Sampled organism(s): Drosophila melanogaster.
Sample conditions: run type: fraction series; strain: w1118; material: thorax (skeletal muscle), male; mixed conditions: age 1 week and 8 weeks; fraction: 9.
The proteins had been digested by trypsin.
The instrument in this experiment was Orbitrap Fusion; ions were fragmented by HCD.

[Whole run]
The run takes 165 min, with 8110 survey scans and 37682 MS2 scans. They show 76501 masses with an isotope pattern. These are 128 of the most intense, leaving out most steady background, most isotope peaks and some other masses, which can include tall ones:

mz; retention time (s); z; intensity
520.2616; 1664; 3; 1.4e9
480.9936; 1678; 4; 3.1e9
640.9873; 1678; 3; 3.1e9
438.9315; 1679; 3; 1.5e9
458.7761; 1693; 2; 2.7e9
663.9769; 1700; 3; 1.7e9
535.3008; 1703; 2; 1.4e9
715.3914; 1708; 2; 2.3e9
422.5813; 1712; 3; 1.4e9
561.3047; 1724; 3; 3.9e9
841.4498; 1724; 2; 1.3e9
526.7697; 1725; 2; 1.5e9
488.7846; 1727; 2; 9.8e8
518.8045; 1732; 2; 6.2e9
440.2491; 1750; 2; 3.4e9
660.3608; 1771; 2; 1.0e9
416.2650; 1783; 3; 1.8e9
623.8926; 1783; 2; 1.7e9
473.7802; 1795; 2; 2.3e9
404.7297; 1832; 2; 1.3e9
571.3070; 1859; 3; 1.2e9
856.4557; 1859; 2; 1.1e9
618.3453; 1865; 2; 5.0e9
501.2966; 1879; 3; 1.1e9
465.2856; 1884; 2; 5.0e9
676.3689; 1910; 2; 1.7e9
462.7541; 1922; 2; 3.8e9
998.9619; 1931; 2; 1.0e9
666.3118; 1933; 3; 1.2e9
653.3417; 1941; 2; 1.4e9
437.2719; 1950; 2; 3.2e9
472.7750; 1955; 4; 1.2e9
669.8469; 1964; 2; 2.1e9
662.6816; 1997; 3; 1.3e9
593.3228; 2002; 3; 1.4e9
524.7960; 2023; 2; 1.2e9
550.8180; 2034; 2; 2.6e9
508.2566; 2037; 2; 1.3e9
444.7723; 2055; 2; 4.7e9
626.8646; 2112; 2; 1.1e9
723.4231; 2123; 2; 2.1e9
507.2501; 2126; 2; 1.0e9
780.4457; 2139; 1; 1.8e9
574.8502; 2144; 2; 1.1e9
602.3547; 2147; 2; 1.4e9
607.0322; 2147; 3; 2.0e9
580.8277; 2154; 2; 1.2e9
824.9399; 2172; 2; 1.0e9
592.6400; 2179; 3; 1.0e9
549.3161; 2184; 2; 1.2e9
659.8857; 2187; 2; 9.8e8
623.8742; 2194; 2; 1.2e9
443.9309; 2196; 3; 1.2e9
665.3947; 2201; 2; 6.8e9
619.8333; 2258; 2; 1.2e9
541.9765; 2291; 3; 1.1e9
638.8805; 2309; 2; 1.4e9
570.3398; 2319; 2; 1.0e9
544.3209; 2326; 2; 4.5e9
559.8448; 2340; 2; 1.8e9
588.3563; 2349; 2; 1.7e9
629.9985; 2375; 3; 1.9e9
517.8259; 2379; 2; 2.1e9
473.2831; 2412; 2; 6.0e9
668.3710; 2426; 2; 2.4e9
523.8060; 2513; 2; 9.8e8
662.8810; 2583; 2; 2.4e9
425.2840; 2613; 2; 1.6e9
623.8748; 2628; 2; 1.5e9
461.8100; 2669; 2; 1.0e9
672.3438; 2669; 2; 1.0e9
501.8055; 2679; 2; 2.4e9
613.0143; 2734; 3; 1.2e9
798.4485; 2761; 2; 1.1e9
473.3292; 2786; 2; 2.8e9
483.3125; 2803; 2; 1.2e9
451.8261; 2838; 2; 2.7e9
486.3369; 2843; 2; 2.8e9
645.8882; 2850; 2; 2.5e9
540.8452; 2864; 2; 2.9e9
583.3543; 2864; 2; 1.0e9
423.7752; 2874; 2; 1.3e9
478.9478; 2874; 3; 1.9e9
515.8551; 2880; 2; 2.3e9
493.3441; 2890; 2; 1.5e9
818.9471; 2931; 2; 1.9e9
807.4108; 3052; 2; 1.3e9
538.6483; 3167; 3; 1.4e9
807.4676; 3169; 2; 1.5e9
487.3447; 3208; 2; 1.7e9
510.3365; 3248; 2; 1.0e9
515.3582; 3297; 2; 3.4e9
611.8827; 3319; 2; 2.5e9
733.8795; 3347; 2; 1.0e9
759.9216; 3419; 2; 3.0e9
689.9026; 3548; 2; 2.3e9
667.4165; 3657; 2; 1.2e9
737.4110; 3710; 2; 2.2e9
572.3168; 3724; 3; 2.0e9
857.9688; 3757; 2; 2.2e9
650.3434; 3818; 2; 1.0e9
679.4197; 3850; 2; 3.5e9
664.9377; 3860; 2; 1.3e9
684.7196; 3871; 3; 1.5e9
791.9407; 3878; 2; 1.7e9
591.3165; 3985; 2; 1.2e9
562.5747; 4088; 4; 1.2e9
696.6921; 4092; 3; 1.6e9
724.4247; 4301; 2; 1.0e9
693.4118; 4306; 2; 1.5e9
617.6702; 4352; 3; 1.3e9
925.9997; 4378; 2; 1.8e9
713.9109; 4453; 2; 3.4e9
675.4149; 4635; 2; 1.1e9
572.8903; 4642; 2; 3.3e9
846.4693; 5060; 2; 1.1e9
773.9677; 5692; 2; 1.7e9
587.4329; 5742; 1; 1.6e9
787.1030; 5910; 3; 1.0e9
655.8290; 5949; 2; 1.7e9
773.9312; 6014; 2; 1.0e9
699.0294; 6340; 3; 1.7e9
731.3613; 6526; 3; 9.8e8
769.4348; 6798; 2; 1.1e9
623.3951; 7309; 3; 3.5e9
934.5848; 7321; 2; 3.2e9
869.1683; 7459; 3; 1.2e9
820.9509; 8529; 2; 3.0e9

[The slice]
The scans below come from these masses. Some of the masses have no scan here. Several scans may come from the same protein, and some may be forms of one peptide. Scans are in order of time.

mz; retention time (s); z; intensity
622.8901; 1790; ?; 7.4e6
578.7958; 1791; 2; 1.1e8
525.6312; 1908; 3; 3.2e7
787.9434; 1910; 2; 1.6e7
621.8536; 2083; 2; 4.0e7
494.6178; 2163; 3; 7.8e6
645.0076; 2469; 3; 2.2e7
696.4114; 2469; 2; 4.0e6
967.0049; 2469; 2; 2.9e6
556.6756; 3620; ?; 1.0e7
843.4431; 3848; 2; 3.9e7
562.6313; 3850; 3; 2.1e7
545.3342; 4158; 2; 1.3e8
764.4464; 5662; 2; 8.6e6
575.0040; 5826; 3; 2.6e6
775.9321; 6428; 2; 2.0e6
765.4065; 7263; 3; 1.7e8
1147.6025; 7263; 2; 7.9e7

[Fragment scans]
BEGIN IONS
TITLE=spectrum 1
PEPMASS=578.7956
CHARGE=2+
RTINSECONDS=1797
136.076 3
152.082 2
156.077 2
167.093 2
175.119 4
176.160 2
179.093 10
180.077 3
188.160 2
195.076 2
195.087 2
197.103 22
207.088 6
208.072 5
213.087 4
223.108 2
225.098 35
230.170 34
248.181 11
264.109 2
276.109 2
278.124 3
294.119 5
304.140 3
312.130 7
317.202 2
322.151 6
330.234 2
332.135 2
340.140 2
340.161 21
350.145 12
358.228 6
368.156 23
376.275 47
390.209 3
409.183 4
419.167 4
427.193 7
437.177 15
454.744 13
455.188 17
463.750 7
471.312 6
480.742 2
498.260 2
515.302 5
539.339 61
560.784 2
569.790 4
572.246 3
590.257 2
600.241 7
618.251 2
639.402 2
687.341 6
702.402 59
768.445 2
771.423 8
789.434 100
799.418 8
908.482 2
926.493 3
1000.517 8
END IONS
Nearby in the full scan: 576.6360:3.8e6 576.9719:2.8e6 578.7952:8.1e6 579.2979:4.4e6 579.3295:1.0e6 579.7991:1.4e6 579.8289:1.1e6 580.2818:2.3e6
What it could be:
1) [+42.0106]-TSHSYYK[+229.1629]: 99%
Ion assignments: 789.434 y4; 539.339 y2; 702.402 y3; 376.275 y1; 225.098 internal SH; 230.170 whole tag; 368.156 b3; 197.103 internal SH-CO; 340.161 a3; 455.188 b4; 437.177 b4-H2O; 454.744 y5-H2O²⁺; 350.145 b3-H2O; 771.423 y4-H2O; 427.193 a4; 463.750 y5²⁺; 600.241 b5-H2O; 312.130 internal SHS; 207.088 internal SH-H2O; 294.119 internal SHS-H2O; 213.087 b2-H2O; 569.790 prec-H2O²⁺; 926.493 y5; 136.076 immonium Y; 618.251 b5; 498.260 y6-H2O²⁺; 908.482 y5-H2O; 590.257 a5

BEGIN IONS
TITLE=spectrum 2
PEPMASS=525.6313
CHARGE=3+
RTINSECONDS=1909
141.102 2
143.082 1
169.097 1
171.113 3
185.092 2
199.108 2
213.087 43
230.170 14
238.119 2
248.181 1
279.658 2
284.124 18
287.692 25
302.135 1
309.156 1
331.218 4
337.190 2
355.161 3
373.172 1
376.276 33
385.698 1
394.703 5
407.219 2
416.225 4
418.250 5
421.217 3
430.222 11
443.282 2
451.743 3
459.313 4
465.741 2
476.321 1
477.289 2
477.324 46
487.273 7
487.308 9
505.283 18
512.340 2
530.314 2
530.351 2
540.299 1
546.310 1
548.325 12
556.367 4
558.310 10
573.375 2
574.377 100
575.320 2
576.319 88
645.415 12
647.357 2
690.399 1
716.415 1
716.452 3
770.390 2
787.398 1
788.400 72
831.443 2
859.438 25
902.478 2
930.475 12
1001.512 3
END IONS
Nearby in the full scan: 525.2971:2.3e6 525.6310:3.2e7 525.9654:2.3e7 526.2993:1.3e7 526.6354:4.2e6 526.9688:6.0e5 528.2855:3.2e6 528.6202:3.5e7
What it could be:
1) [+229.1629]-TSSAPDAAAPTK[+229.1629]: 99%
Ion assignments: 574.377 y3; 576.319 b4; 788.400 b6; 477.324 y2; 213.087 internal PD; 376.276 y1; 287.692 y3²⁺; 859.438 b7; 284.124 internal APD; 505.283 b3; 230.170 whole tag; 645.415 y4; 930.475 b8; 548.325 a4; 558.310 b4-H2O; 487.273 b3-H2O; 418.250 b2; 556.367 y3-H2O; 459.313 y2-H2O; 331.218 b1; 171.113 internal PT-CO; 1001.512 b9; 716.452 y5; 355.161 internal APDA; 902.478 a8; 185.092 internal PD-CO; 477.289 a3; 831.443 a7; 199.108 internal PT; 141.102 internal AP-CO; 770.390 b6-H2O; 169.097 internal AP; 143.082 internal AA

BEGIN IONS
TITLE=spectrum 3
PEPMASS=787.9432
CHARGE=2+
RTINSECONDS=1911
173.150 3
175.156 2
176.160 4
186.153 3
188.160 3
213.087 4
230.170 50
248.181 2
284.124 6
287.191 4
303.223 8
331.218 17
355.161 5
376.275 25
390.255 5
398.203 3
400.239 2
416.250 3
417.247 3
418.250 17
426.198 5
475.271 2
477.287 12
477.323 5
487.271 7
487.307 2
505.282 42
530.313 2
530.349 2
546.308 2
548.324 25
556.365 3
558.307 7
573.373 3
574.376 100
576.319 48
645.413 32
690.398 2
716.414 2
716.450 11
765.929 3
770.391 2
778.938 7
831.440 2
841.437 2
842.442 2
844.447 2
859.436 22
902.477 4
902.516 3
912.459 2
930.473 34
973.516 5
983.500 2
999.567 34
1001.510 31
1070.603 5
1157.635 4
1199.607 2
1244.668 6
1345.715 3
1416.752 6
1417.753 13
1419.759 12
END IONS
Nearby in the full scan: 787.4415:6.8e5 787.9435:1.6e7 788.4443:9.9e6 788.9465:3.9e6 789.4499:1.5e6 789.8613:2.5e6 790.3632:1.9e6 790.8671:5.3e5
The same neutral mass as scan 2, in a different charge state and at about the same time. Recurring here: scan 2's b7, b8, b9, y1, y2, y3, y4 and y5.
What it could be:
1) [+229.1629]-TSSAPDAAAPTK[+229.1629]: 99%
Ion assignments: 574.376 y3; 230.170 whole tag; 576.319 b4; 505.282 b3; 999.567 y8; 930.473 b8; 645.413 y4; 1001.510 b9; 376.275 y1; 548.324 a4; 859.436 b7; 418.250 b2; 331.218 b1; 477.287 a3; 716.450 y5; 303.223 a1; 487.271 b3-H2O; 558.307 b4-H2O; 778.938 prec-H2O²⁺; 284.124 internal APD; 1244.668 y11; 1070.603 y9; 355.161 internal APDA; 477.323 y2; 426.198 internal PDAAA; 973.516 a9; 390.255 a2; 213.087 internal PD; 902.477 a8; 1157.635 y10; 556.365 y3-H2O; 902.516 y7; 400.239 b2-H2O; 831.440 a7; 1199.607 b11; 983.500 b9-H2O; 770.391 b6-H2O; 912.459 b8-H2O

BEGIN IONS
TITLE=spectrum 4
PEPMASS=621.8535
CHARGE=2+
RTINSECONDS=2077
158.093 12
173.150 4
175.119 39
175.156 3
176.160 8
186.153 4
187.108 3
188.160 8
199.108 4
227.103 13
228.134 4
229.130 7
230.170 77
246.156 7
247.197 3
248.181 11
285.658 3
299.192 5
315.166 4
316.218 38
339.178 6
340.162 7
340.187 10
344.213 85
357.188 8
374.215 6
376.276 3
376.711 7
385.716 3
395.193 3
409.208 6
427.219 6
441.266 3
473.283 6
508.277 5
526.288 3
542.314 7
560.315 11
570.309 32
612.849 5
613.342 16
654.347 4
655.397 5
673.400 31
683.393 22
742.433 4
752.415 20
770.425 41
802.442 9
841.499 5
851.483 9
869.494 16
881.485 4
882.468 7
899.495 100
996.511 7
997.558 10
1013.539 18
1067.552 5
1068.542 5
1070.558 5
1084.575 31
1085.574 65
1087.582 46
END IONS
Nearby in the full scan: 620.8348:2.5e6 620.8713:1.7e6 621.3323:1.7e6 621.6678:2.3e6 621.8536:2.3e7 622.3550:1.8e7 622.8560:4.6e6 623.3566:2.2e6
What it could be:
1) [+229.1629]-NPETVLNAR: 55%
2) [+229.1629]-NPELTVNAR: 10%
3) [+229.1629]-NPETLVNAR: 5%
Ion assignments for the first candidate: 899.495 y8; 344.213 b1; 230.170 whole tag; 770.425 b5; 175.119 y1; 316.218 a1; 570.309 b3; 673.400 y6; 752.415 b5-H2O; 613.342 prec-NH3²⁺; 227.103 internal PE; 158.093 y1-NH3; 997.558 b7; 802.442 y7; 229.130 y2-NH3; 542.314 a3; 246.156 y2; 882.468 y8-NH3; 427.219 internal PETV; 473.283 y4; 612.849 prec-H2O²⁺; 199.108 internal PE-CO; 881.485 y8-H2O; 654.347 internal PETVLN; 228.134 internal LN; 742.433 a5; 441.266 b2

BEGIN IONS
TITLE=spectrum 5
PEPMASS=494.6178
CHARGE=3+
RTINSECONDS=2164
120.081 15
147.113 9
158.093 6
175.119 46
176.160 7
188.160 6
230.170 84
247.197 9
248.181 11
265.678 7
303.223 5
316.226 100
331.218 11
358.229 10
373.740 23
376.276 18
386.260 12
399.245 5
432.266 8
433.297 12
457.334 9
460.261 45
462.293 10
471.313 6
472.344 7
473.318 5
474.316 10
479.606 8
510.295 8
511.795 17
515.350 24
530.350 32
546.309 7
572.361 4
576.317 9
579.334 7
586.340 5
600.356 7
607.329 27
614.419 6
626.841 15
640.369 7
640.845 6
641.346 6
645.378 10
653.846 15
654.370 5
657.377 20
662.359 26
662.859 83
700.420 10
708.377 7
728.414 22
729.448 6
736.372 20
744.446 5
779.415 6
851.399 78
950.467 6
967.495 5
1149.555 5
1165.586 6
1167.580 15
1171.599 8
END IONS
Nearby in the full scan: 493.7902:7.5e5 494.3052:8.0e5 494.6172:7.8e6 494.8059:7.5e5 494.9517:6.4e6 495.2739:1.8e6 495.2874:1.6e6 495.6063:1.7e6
What it could be:
1) [+229.1629]-TEFEDVK[+229.1629]R: 99%
Ion assignments: 316.226 y3²⁺; 230.170 whole tag; 851.399 b5; 175.119 y1; 460.261 b2; 607.329 b3; 515.350 y2-NH3; 373.740 y4²⁺; 736.372 b4; 511.795 y6²⁺; 120.081 immonium F; 331.218 b1; 576.317 y7²⁺; 457.334 internal VK[+229.1629]; 432.266 a2; 708.377 a4; 579.334 a3; 614.419 y3-NH3; 158.093 y1-NH3; 950.467 b6; 729.448 y4-NH3; 654.370 b7²⁺; 303.223 a1; 572.361 internal DVK[+229.1629]

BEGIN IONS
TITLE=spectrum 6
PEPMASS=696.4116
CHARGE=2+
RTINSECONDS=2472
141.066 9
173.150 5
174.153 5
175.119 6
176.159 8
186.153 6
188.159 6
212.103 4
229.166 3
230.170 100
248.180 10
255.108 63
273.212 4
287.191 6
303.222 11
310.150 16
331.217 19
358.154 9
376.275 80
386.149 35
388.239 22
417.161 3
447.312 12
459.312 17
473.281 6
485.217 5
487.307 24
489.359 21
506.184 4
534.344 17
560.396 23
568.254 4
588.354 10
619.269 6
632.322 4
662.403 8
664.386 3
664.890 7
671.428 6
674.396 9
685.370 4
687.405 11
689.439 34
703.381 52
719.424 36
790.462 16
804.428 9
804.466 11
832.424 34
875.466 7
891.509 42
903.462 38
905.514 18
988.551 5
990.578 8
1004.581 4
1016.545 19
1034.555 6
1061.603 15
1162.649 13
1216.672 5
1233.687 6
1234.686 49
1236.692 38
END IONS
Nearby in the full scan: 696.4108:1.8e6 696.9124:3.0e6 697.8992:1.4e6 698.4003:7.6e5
What it could be:
1) [+229.1629]-TGVTDEAIK[+229.1629]: 99%
Ion assignments: 230.170 whole tag; 376.275 y1; 703.381 b5; 903.462 b7; 689.439 y4; 832.424 b6; 487.307 b3; 560.396 y3; 388.239 b2; 489.359 y2; 331.217 b1; 1016.545 b8; 905.514 y6; 459.312 a3; 1061.603 y8; 303.222 a1; 687.405 prec-H2O²⁺; 804.466 y5; 588.354 b4; 804.428 a6; 875.466 a7; 671.428 y4-H2O; 988.551 a8; 685.370 b5-H2O; 1004.581 y7; 417.161 internal TDEA

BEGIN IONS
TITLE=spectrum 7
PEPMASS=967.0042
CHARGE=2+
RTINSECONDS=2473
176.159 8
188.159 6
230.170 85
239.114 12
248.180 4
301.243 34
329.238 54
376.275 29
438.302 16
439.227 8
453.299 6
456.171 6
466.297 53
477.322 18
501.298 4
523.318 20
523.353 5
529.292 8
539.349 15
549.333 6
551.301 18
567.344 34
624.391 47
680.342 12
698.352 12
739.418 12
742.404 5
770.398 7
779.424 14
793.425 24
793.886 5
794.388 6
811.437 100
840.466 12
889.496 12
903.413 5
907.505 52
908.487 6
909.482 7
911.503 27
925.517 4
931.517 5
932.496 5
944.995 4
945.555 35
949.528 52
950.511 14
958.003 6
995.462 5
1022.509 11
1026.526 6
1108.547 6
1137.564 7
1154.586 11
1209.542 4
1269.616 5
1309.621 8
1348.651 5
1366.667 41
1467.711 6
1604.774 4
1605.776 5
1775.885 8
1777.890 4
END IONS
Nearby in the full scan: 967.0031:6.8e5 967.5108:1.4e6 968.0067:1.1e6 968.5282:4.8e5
What it could be:
1) [+229.1629]-VHTPDQDATDFTK[+229.1629]: 99%
Ion assignments: 230.170 whole tag; 329.238 b1; 466.297 b2; 624.391 y3; 1366.667 y10; 567.344 b3; 301.243 a1; 376.275 y1; 911.503 y6; 477.322 y2; 438.302 a2; 539.349 a3; 779.424 b5; 739.418 y4; 840.466 y5; 239.114 internal HT; 1154.586 y8; 1022.509 b7; 1309.621 b10; 1137.564 y8-NH3; 1026.526 y7; 456.171 internal PDQD; 1467.711 y11; 958.003 prec-H2O²⁺; 549.333 b3-H2O; 794.388 y12-H2O²⁺+i; 793.886 y12-H2O²⁺; 1348.651 y10-H2O; 1269.616 y9; 1605.776 y12+i; 1604.774 y12

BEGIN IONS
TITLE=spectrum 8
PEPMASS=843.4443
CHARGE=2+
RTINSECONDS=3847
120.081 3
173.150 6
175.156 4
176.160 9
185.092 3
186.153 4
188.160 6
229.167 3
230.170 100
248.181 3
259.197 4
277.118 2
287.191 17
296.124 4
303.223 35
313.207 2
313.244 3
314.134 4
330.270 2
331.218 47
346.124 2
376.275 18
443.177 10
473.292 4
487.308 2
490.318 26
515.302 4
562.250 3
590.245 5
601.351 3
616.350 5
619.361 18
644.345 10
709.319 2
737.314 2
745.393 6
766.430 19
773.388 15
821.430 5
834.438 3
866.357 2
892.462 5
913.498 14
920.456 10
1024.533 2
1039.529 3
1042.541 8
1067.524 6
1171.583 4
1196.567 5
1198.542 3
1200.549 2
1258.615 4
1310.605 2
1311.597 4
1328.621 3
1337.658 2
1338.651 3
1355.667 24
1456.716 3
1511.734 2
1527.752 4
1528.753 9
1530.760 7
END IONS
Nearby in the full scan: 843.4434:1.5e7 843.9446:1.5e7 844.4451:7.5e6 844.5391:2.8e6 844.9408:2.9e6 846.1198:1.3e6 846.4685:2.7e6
What it could be:
1) [+229.1629]-TPSEEFFENK[+229.1629]: 99%
Ion assignments: 230.170 whole tag; 331.218 b1; 303.223 a1; 490.318 y2; 1355.667 y9; 766.430 y4; 376.275 y1; 619.361 y3; 773.388 b5; 913.498 y5; 920.456 b6; 443.177 internal PSEE; 644.345 b4; 1042.541 y6; 745.393 a5; 1067.524 b7; 1196.567 b8; 590.245 internal PSEEF; 616.350 a4; 892.462 a6; 1258.615 y8; 296.124 internal PSE-H2O; 314.134 internal PSE; 515.302 b3; 473.292 y2-NH3; 1171.583 y7; 834.438 prec-H2O²⁺; 1039.529 a7; 1338.651 y9-NH3; 185.092 internal PS; 601.351 y3-H2O; 120.081 immonium F; 346.124 internal SEE; 1310.605 b9; 737.314 internal PSEEFF; 1337.658 y9-H2O; 277.118 internal EF; 487.308 a3; 1024.533 y6-H2O

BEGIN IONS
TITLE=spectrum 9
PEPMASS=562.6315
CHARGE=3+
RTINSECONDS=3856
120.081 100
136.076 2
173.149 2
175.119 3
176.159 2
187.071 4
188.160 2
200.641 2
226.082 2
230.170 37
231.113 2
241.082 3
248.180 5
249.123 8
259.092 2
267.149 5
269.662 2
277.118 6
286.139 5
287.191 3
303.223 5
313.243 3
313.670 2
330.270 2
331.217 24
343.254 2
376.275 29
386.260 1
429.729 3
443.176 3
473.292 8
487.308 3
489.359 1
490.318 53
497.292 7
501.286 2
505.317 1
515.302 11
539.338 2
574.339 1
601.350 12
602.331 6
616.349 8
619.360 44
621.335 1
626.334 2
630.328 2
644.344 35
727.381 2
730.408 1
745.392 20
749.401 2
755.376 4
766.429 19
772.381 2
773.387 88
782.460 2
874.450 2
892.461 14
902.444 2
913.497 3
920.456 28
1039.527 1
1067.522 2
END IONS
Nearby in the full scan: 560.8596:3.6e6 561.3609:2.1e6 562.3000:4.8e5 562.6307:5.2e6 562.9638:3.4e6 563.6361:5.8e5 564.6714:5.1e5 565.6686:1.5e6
The same neutral mass as scan 8, at another charge and at about the same time. Shared peaks include scan 8's b5, b6, b7, y1, y2, y3, y4 and y5.
What it could be:
1) [+229.1629]-TPSEEFFENK[+229.1629]: 99%
Ion assignments: 120.081 immonium F; 773.387 b5; 490.318 y2; 619.360 y3; 230.170 whole tag; 644.344 b4; 376.275 y1; 920.456 b6; 331.217 b1; 745.392 a5; 766.429 y4; 892.461 a6; 601.350 y3-H2O; 515.302 b3; 249.123 internal EF-CO; 473.292 y2-NH3; 616.349 a4; 497.292 b3-H2O; 277.118 internal EF; 602.331 y3-NH3; 303.223 a1; 755.376 b5-H2O; 913.497 y5; 487.308 a3; 443.176 internal PSEE; 241.082 internal EE-H2O; 626.334 b4-H2O; 902.444 b6-H2O; 749.401 y4-NH3; 1067.522 b7; 259.092 internal EE; 1039.527 a7

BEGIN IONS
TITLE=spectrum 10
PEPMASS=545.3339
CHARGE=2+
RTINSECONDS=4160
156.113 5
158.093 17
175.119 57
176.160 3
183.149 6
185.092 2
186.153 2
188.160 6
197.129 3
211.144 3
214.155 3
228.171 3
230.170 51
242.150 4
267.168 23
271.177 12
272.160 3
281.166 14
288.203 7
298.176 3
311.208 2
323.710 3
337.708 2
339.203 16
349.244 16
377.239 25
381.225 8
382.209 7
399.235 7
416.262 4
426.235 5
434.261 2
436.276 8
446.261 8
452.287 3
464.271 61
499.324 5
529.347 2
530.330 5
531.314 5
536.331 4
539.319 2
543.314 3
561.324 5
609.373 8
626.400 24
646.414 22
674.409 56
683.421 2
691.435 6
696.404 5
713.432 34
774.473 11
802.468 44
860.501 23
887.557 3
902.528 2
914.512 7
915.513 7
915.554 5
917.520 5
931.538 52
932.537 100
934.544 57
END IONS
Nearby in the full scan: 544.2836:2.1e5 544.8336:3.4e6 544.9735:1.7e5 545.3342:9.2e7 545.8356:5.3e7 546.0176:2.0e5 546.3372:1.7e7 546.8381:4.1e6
What it could be:
1) [+229.1629]-FSPIQLR: 99%
Ion assignments: 464.271 b2; 175.119 y1; 674.409 b4; 230.170 whole tag; 802.468 b5; 713.432 y6; 377.239 b1; 626.400 y5; 646.414 a4; 158.093 y1-NH3; 339.203 internal PIQ; 349.244 a1; 271.177 y2-NH3; 774.473 a5; 609.373 y5-NH3; 446.261 b2-H2O; 436.276 a2; 399.235 y3-NH3; 288.203 y2; 183.149 internal PI-CO; 426.235 internal SPIQ; 915.554 b6; 561.324 b3; 696.404 y6-NH3; 416.262 y3; 536.331 prec-H2O²⁺; 242.150 internal IQ; 214.155 internal IQ-CO; 211.144 internal PI; 543.314 b3-H2O; 887.557 a6; 452.287 internal PIQL; 298.176 internal SPI; 529.347 y4; 185.092 internal SP

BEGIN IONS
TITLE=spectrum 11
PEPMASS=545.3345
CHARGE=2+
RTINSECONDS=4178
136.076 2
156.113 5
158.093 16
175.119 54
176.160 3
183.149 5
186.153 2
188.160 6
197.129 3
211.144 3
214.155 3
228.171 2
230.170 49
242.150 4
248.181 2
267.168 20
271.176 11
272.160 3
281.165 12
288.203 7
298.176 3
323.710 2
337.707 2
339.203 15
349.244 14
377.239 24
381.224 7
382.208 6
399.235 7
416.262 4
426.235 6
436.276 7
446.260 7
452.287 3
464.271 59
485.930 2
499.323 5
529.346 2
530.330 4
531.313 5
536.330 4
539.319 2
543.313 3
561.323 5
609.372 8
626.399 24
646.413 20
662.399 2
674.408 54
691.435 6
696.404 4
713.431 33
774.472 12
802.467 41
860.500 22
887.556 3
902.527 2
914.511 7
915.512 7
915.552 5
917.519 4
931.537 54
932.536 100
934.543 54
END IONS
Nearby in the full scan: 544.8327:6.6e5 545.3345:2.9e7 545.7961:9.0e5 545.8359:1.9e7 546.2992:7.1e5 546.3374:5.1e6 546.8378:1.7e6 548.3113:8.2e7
Same precursor as scan 10 and at about the same time. The peaks in common include that scan's b5, b6, y1, y2, y3, y4, y5 and y6.
What it could be:
1) [+229.1629]-FSPIQLR: 99%
Ion assignments: 464.271 b2; 175.119 y1; 674.408 b4; 230.170 whole tag; 802.467 b5; 713.431 y6; 377.239 b1; 626.399 y5; 646.413 a4; 158.093 y1-NH3; 339.203 internal PIQ; 349.244 a1; 774.472 a5; 271.176 y2-NH3; 609.372 y5-NH3; 446.260 b2-H2O; 436.276 a2; 399.235 y3-NH3; 288.203 y2; 426.235 internal SPIQ; 183.149 internal PI-CO; 561.323 b3; 915.552 b6; 696.404 y6-NH3; 536.330 prec-H2O²⁺; 416.262 y3; 242.150 internal IQ; 543.313 b3-H2O; 452.287 internal PIQL; 214.155 internal IQ-CO; 211.144 internal PI; 887.556 a6; 298.176 internal SPI; 529.346 y4

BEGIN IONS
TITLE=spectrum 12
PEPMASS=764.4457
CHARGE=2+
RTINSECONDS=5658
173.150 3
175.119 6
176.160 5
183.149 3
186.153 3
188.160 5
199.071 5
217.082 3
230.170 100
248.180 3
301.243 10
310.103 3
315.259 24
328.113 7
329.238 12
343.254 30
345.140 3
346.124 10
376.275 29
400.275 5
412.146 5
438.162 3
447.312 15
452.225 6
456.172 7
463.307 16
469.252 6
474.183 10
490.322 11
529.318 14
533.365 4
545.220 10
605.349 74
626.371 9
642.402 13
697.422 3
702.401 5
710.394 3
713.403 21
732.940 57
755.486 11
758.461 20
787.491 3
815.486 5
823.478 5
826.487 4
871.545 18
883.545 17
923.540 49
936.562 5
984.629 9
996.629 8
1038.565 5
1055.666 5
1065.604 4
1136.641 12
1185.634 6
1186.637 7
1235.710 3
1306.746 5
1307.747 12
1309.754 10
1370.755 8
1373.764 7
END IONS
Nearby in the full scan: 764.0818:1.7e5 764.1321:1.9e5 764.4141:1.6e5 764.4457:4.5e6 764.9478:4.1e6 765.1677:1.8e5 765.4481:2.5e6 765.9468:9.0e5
What it could be:
1) [+229.1629]-IFDPISYSK[+229.1629]: 99%
Ion assignments: 230.170 whole tag; 605.349 b3; 923.540 y6; 343.254 b1; 376.275 y1; 315.259 a1; 713.403 y4; 463.307 y2; 490.322 b2; 626.371 y3; 1186.637 y8+i; 1185.634 y8; 1038.565 y7; 815.486 b5; 702.401 b4; 826.487 y5; 787.491 a5
Looks chimeric with: [+229.1629]-VAEILQLPNM[+15.9949]R, charge 2, m/z 764.94; its peaks: 175.119 y1; 400.275 b2; 529.318 b3; 642.402 b4; 755.486 b5; 883.545 b6; 996.629 b7

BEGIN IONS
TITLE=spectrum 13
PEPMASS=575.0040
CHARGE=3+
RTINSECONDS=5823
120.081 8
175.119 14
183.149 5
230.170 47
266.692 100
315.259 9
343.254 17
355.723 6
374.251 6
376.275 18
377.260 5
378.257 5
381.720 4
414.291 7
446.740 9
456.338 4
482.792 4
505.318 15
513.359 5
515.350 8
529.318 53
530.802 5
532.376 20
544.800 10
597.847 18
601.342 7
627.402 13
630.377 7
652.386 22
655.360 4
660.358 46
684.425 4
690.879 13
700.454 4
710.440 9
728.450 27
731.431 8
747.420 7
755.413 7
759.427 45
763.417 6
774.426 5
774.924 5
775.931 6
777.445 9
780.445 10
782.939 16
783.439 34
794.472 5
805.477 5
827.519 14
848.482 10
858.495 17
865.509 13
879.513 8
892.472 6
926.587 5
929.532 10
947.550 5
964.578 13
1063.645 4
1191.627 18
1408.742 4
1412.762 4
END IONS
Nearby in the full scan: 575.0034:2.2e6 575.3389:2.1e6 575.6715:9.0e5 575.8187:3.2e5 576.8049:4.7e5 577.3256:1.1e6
What it could be:
1) [+229.1629]-LADMVVAFDK[+229.1629]R: 99%
Ion assignments: 266.692 y2²⁺; 529.318 b3; 230.170 whole tag; 660.358 b4; 759.427 b5; 532.376 y2; 597.847 y8²⁺; 1191.627 b9; 858.495 b6; 343.254 b1; 175.119 y1; 964.578 y6; 690.879 y10²⁺; 865.509 y5; 848.482 y5-NH3; 929.532 b7; 777.445 y4-NH3; 315.259 a1; 515.350 y2-NH3; 731.431 a5; 120.081 immonium F; 630.377 y3-NH3; 414.291 b2; 794.472 y4; 947.550 y6-NH3; 1063.645 y7; 655.360 y9²⁺; 482.792 y6²⁺

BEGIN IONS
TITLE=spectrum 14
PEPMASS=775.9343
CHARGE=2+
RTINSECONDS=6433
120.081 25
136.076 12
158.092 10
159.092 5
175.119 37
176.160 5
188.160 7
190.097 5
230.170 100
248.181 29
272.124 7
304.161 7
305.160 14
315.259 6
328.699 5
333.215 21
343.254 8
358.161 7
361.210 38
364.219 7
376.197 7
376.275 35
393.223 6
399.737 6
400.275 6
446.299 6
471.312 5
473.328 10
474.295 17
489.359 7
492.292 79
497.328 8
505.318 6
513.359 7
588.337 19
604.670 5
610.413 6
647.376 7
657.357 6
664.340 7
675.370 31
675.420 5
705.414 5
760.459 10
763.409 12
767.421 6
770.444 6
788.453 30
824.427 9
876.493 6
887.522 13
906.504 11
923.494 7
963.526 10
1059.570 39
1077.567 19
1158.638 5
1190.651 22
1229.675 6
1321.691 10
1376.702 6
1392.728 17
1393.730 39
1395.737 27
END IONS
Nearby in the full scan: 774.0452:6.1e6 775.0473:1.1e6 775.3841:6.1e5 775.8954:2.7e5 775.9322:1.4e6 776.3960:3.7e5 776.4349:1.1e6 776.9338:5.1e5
What it could be:
1) [+229.1629]-MLNSIVGDVAFR: 99%
Ion assignments: 230.170 whole tag; 492.292 y4; 1059.570 b8; 361.210 b1; 175.119 y1; 675.370 b4; 788.453 b5; 120.081 immonium F; 1190.651 y11; 333.215 a1; 588.337 b3; 1077.567 y10; 474.295 b2; 305.160 y2-NH3; 887.522 b6; 763.409 y7; 158.092 y1-NH3; 760.459 a5; 963.526 y9; 272.124 internal VGD; 376.197 y3-NH3; 664.340 y6; 647.376 a4; 393.223 y3; 767.421 prec-NH3²⁺; 1229.675 b10; 446.299 a2; 657.357 b4-H2O; 876.493 y8; 770.444 b5-H2O; 1158.638 b9

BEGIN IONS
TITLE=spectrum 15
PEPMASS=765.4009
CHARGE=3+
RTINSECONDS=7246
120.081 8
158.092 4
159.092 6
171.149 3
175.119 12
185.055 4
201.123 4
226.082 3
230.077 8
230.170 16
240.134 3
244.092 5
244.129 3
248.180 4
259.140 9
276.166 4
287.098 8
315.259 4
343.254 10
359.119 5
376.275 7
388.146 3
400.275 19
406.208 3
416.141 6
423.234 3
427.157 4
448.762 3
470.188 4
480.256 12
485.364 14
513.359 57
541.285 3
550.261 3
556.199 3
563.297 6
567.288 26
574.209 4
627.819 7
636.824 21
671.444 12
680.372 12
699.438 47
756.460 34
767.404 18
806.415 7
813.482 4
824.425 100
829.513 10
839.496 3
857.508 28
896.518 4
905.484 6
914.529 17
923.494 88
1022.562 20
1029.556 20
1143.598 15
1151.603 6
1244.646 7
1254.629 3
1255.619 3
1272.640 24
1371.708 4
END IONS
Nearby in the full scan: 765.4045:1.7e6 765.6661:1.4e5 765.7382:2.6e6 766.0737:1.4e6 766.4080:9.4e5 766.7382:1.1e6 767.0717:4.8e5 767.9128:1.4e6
What it could be:
1) [+229.1629]-LGLWGTGDNEVVGSLSGFTR: 99%
Ion assignments: 824.425 y8; 923.494 y9; 513.359 b3; 699.438 b4; 756.460 b5; 857.508 b6; 567.288 y5; 1272.640 b10; 1022.562 y10; 1029.556 b8; 400.275 b2; 767.404 y7; 914.529 b7; 230.170 whole tag; 1143.598 b9; 485.364 a3; 671.444 a4; 175.119 y1; 480.256 y4; 680.372 y6; 829.513 a6; 343.254 b1; 259.140 y2-NH3; 120.081 immonium F; 287.098 internal GDN; 230.077 internal DN; 1244.646 a10; 806.415 y8-H2O; 1151.603 y11; 416.141 internal GDNE; 905.484 y9-H2O; 159.092 immonium W; 359.119 internal DNE; 244.092 internal NE; 201.123 internal SL; 276.166 y2; 896.518 b7-H2O; 1371.708 b11; 315.259 a1; 158.092 y1-NH3; 226.082 internal NE-H2O; 550.261 y5-NH3; 388.146 internal TGDN; 406.208 y3-NH3; 839.496 b6-H2O; 244.129 internal VGS; 1255.619 b10-NH3; 1254.629 b10-H2O; 423.234 y3

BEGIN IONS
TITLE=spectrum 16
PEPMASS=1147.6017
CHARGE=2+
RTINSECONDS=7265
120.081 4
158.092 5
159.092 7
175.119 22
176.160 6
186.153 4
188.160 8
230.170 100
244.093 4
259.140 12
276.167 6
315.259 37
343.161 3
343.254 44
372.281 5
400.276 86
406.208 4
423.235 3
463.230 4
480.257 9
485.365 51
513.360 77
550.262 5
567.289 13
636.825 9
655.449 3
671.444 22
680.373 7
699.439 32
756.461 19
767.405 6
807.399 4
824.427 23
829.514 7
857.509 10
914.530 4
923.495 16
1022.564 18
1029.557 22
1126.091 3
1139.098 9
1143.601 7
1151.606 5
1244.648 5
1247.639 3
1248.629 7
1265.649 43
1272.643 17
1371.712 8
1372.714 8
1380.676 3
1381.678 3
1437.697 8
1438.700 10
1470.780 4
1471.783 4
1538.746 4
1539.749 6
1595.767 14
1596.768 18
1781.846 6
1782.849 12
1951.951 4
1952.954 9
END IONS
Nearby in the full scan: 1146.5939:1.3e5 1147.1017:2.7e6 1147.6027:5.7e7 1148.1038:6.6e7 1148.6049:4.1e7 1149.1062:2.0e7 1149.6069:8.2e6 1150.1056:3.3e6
The same neutral mass as scan 15, in a different charge state and at about the same time. Recurring here: scan 15's y4, y5, y6, y7, y8, y9, y10 and y11.
What it could be:
1) [+229.1629]-LGLWGTGDNEVVGSLSGFTR: 99%
Ion assignments: 230.170 whole tag; 400.276 b2; 513.360 b3; 485.365 a3; 343.254 b1; 1265.649 y12; 315.259 a1; 699.439 b4; 824.427 y8; 175.119 y1; 671.444 a4; 1029.557 b8; 756.461 b5; 1596.768 y16+i; 1022.564 y10; 1272.643 b10; 923.495 y9; 1595.767 y16; 567.289 y5; 1782.849 y17+i; 259.140 y2-NH3; 1438.700 y14+i; 857.509 b6; 480.257 y4; 1139.098 prec-NH3²⁺; 1952.954 y19+i; 1372.714 b11+i; 1437.697 y14; 1371.712 b11; 159.092 immonium W; 1248.629 y12-NH3; 829.514 a6; 680.373 y6; 1143.601 b9; 767.405 y7; 1781.846 y17; 1539.749 y15+i; 276.167 y2; 1151.606 y11; 372.281 a2; 158.092 y1-NH3; 1244.648 a10; 550.262 y5-NH3; 406.208 y3-NH3; 1951.951 y19; 1538.746 y15; 244.093 internal NE; 807.399 y8-NH3; 463.230 y4-NH3; 1471.783 b12+i; 1470.780 b12; 120.081 immonium F; 914.530 b7; 343.161 internal NEV; 423.235 y3; 1381.678 y13+i; 1247.639 y12-H2O; 1380.676 y13

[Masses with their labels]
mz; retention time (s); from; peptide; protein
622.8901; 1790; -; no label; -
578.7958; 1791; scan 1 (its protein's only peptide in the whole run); [+42.0106]-TSHSYYK[+229.1629]; shot (rests on one peptide)
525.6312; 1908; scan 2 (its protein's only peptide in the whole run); [+229.1629]-TSSAPDAAAPTK[+229.1629]; LD31448p (Q9VHC8) (rests on one peptide)
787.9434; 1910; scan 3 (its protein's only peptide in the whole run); [+229.1629]-TSSAPDAAAPTK[+229.1629]; LD31448p (Q9VHC8) (rests on one peptide)
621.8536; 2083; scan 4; [+229.1629]-NPETVLNAR (uncertain); -
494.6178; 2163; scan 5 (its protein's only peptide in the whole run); [+229.1629]-TEFEDVK[+229.1629]R; EG:BACR7A4.9 (rests on one peptide)
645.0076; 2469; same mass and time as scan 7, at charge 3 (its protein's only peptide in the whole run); [+229.1629]-VHTPDQDATDFTK[+229.1629]; Thiamine pyrophosphokinase 1 (Q8T4A5) (rests on one peptide)
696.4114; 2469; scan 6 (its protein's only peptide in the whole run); [+229.1629]-TGVTDEAIK[+229.1629]; Obp83b (rests on one peptide)
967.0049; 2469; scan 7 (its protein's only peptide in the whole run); [+229.1629]-VHTPDQDATDFTK[+229.1629]; Thiamine pyrophosphokinase 1 (Q8T4A5) (rests on one peptide)
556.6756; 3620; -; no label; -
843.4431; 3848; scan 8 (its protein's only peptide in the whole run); [+229.1629]-TPSEEFFENK[+229.1629]; ine (rests on one peptide)
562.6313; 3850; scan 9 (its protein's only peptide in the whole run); [+229.1629]-TPSEEFFENK[+229.1629]; ine (rests on one peptide)
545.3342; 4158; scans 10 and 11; [+229.1629]-FSPIQLR; pug
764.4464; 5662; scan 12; [+229.1629]-IFDPISYSK[+229.1629]; Uncharacterized protein, isoform D (A0A0B4KH77)
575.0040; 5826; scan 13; [+229.1629]-LADMVVAFDK[+229.1629]R; pug
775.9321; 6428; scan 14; [+229.1629]-MLNSIVGDVAFR; Uncharacterized protein, isoform D (A0A0B4KH77)
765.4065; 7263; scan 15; [+229.1629]-LGLWGTGDNEVVGSLSGFTR; Men
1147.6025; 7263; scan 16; [+229.1629]-LGLWGTGDNEVVGSLSGFTR; Men

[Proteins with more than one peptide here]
- Scans 10, 11 and 13: 2 peptides of C-1-tetrahydrofolate synthase, cytoplasmic (pug, O96553). These scans cover residues 522-528 and 619-629 of its 968 residues.
- Scans 12 and 14: 2 peptides of Uncharacterized protein, isoform D (BcDNA:GH07466, A0A0B4KH77). These scans cover residues 689-697 and 704-715 of its 1194 residues.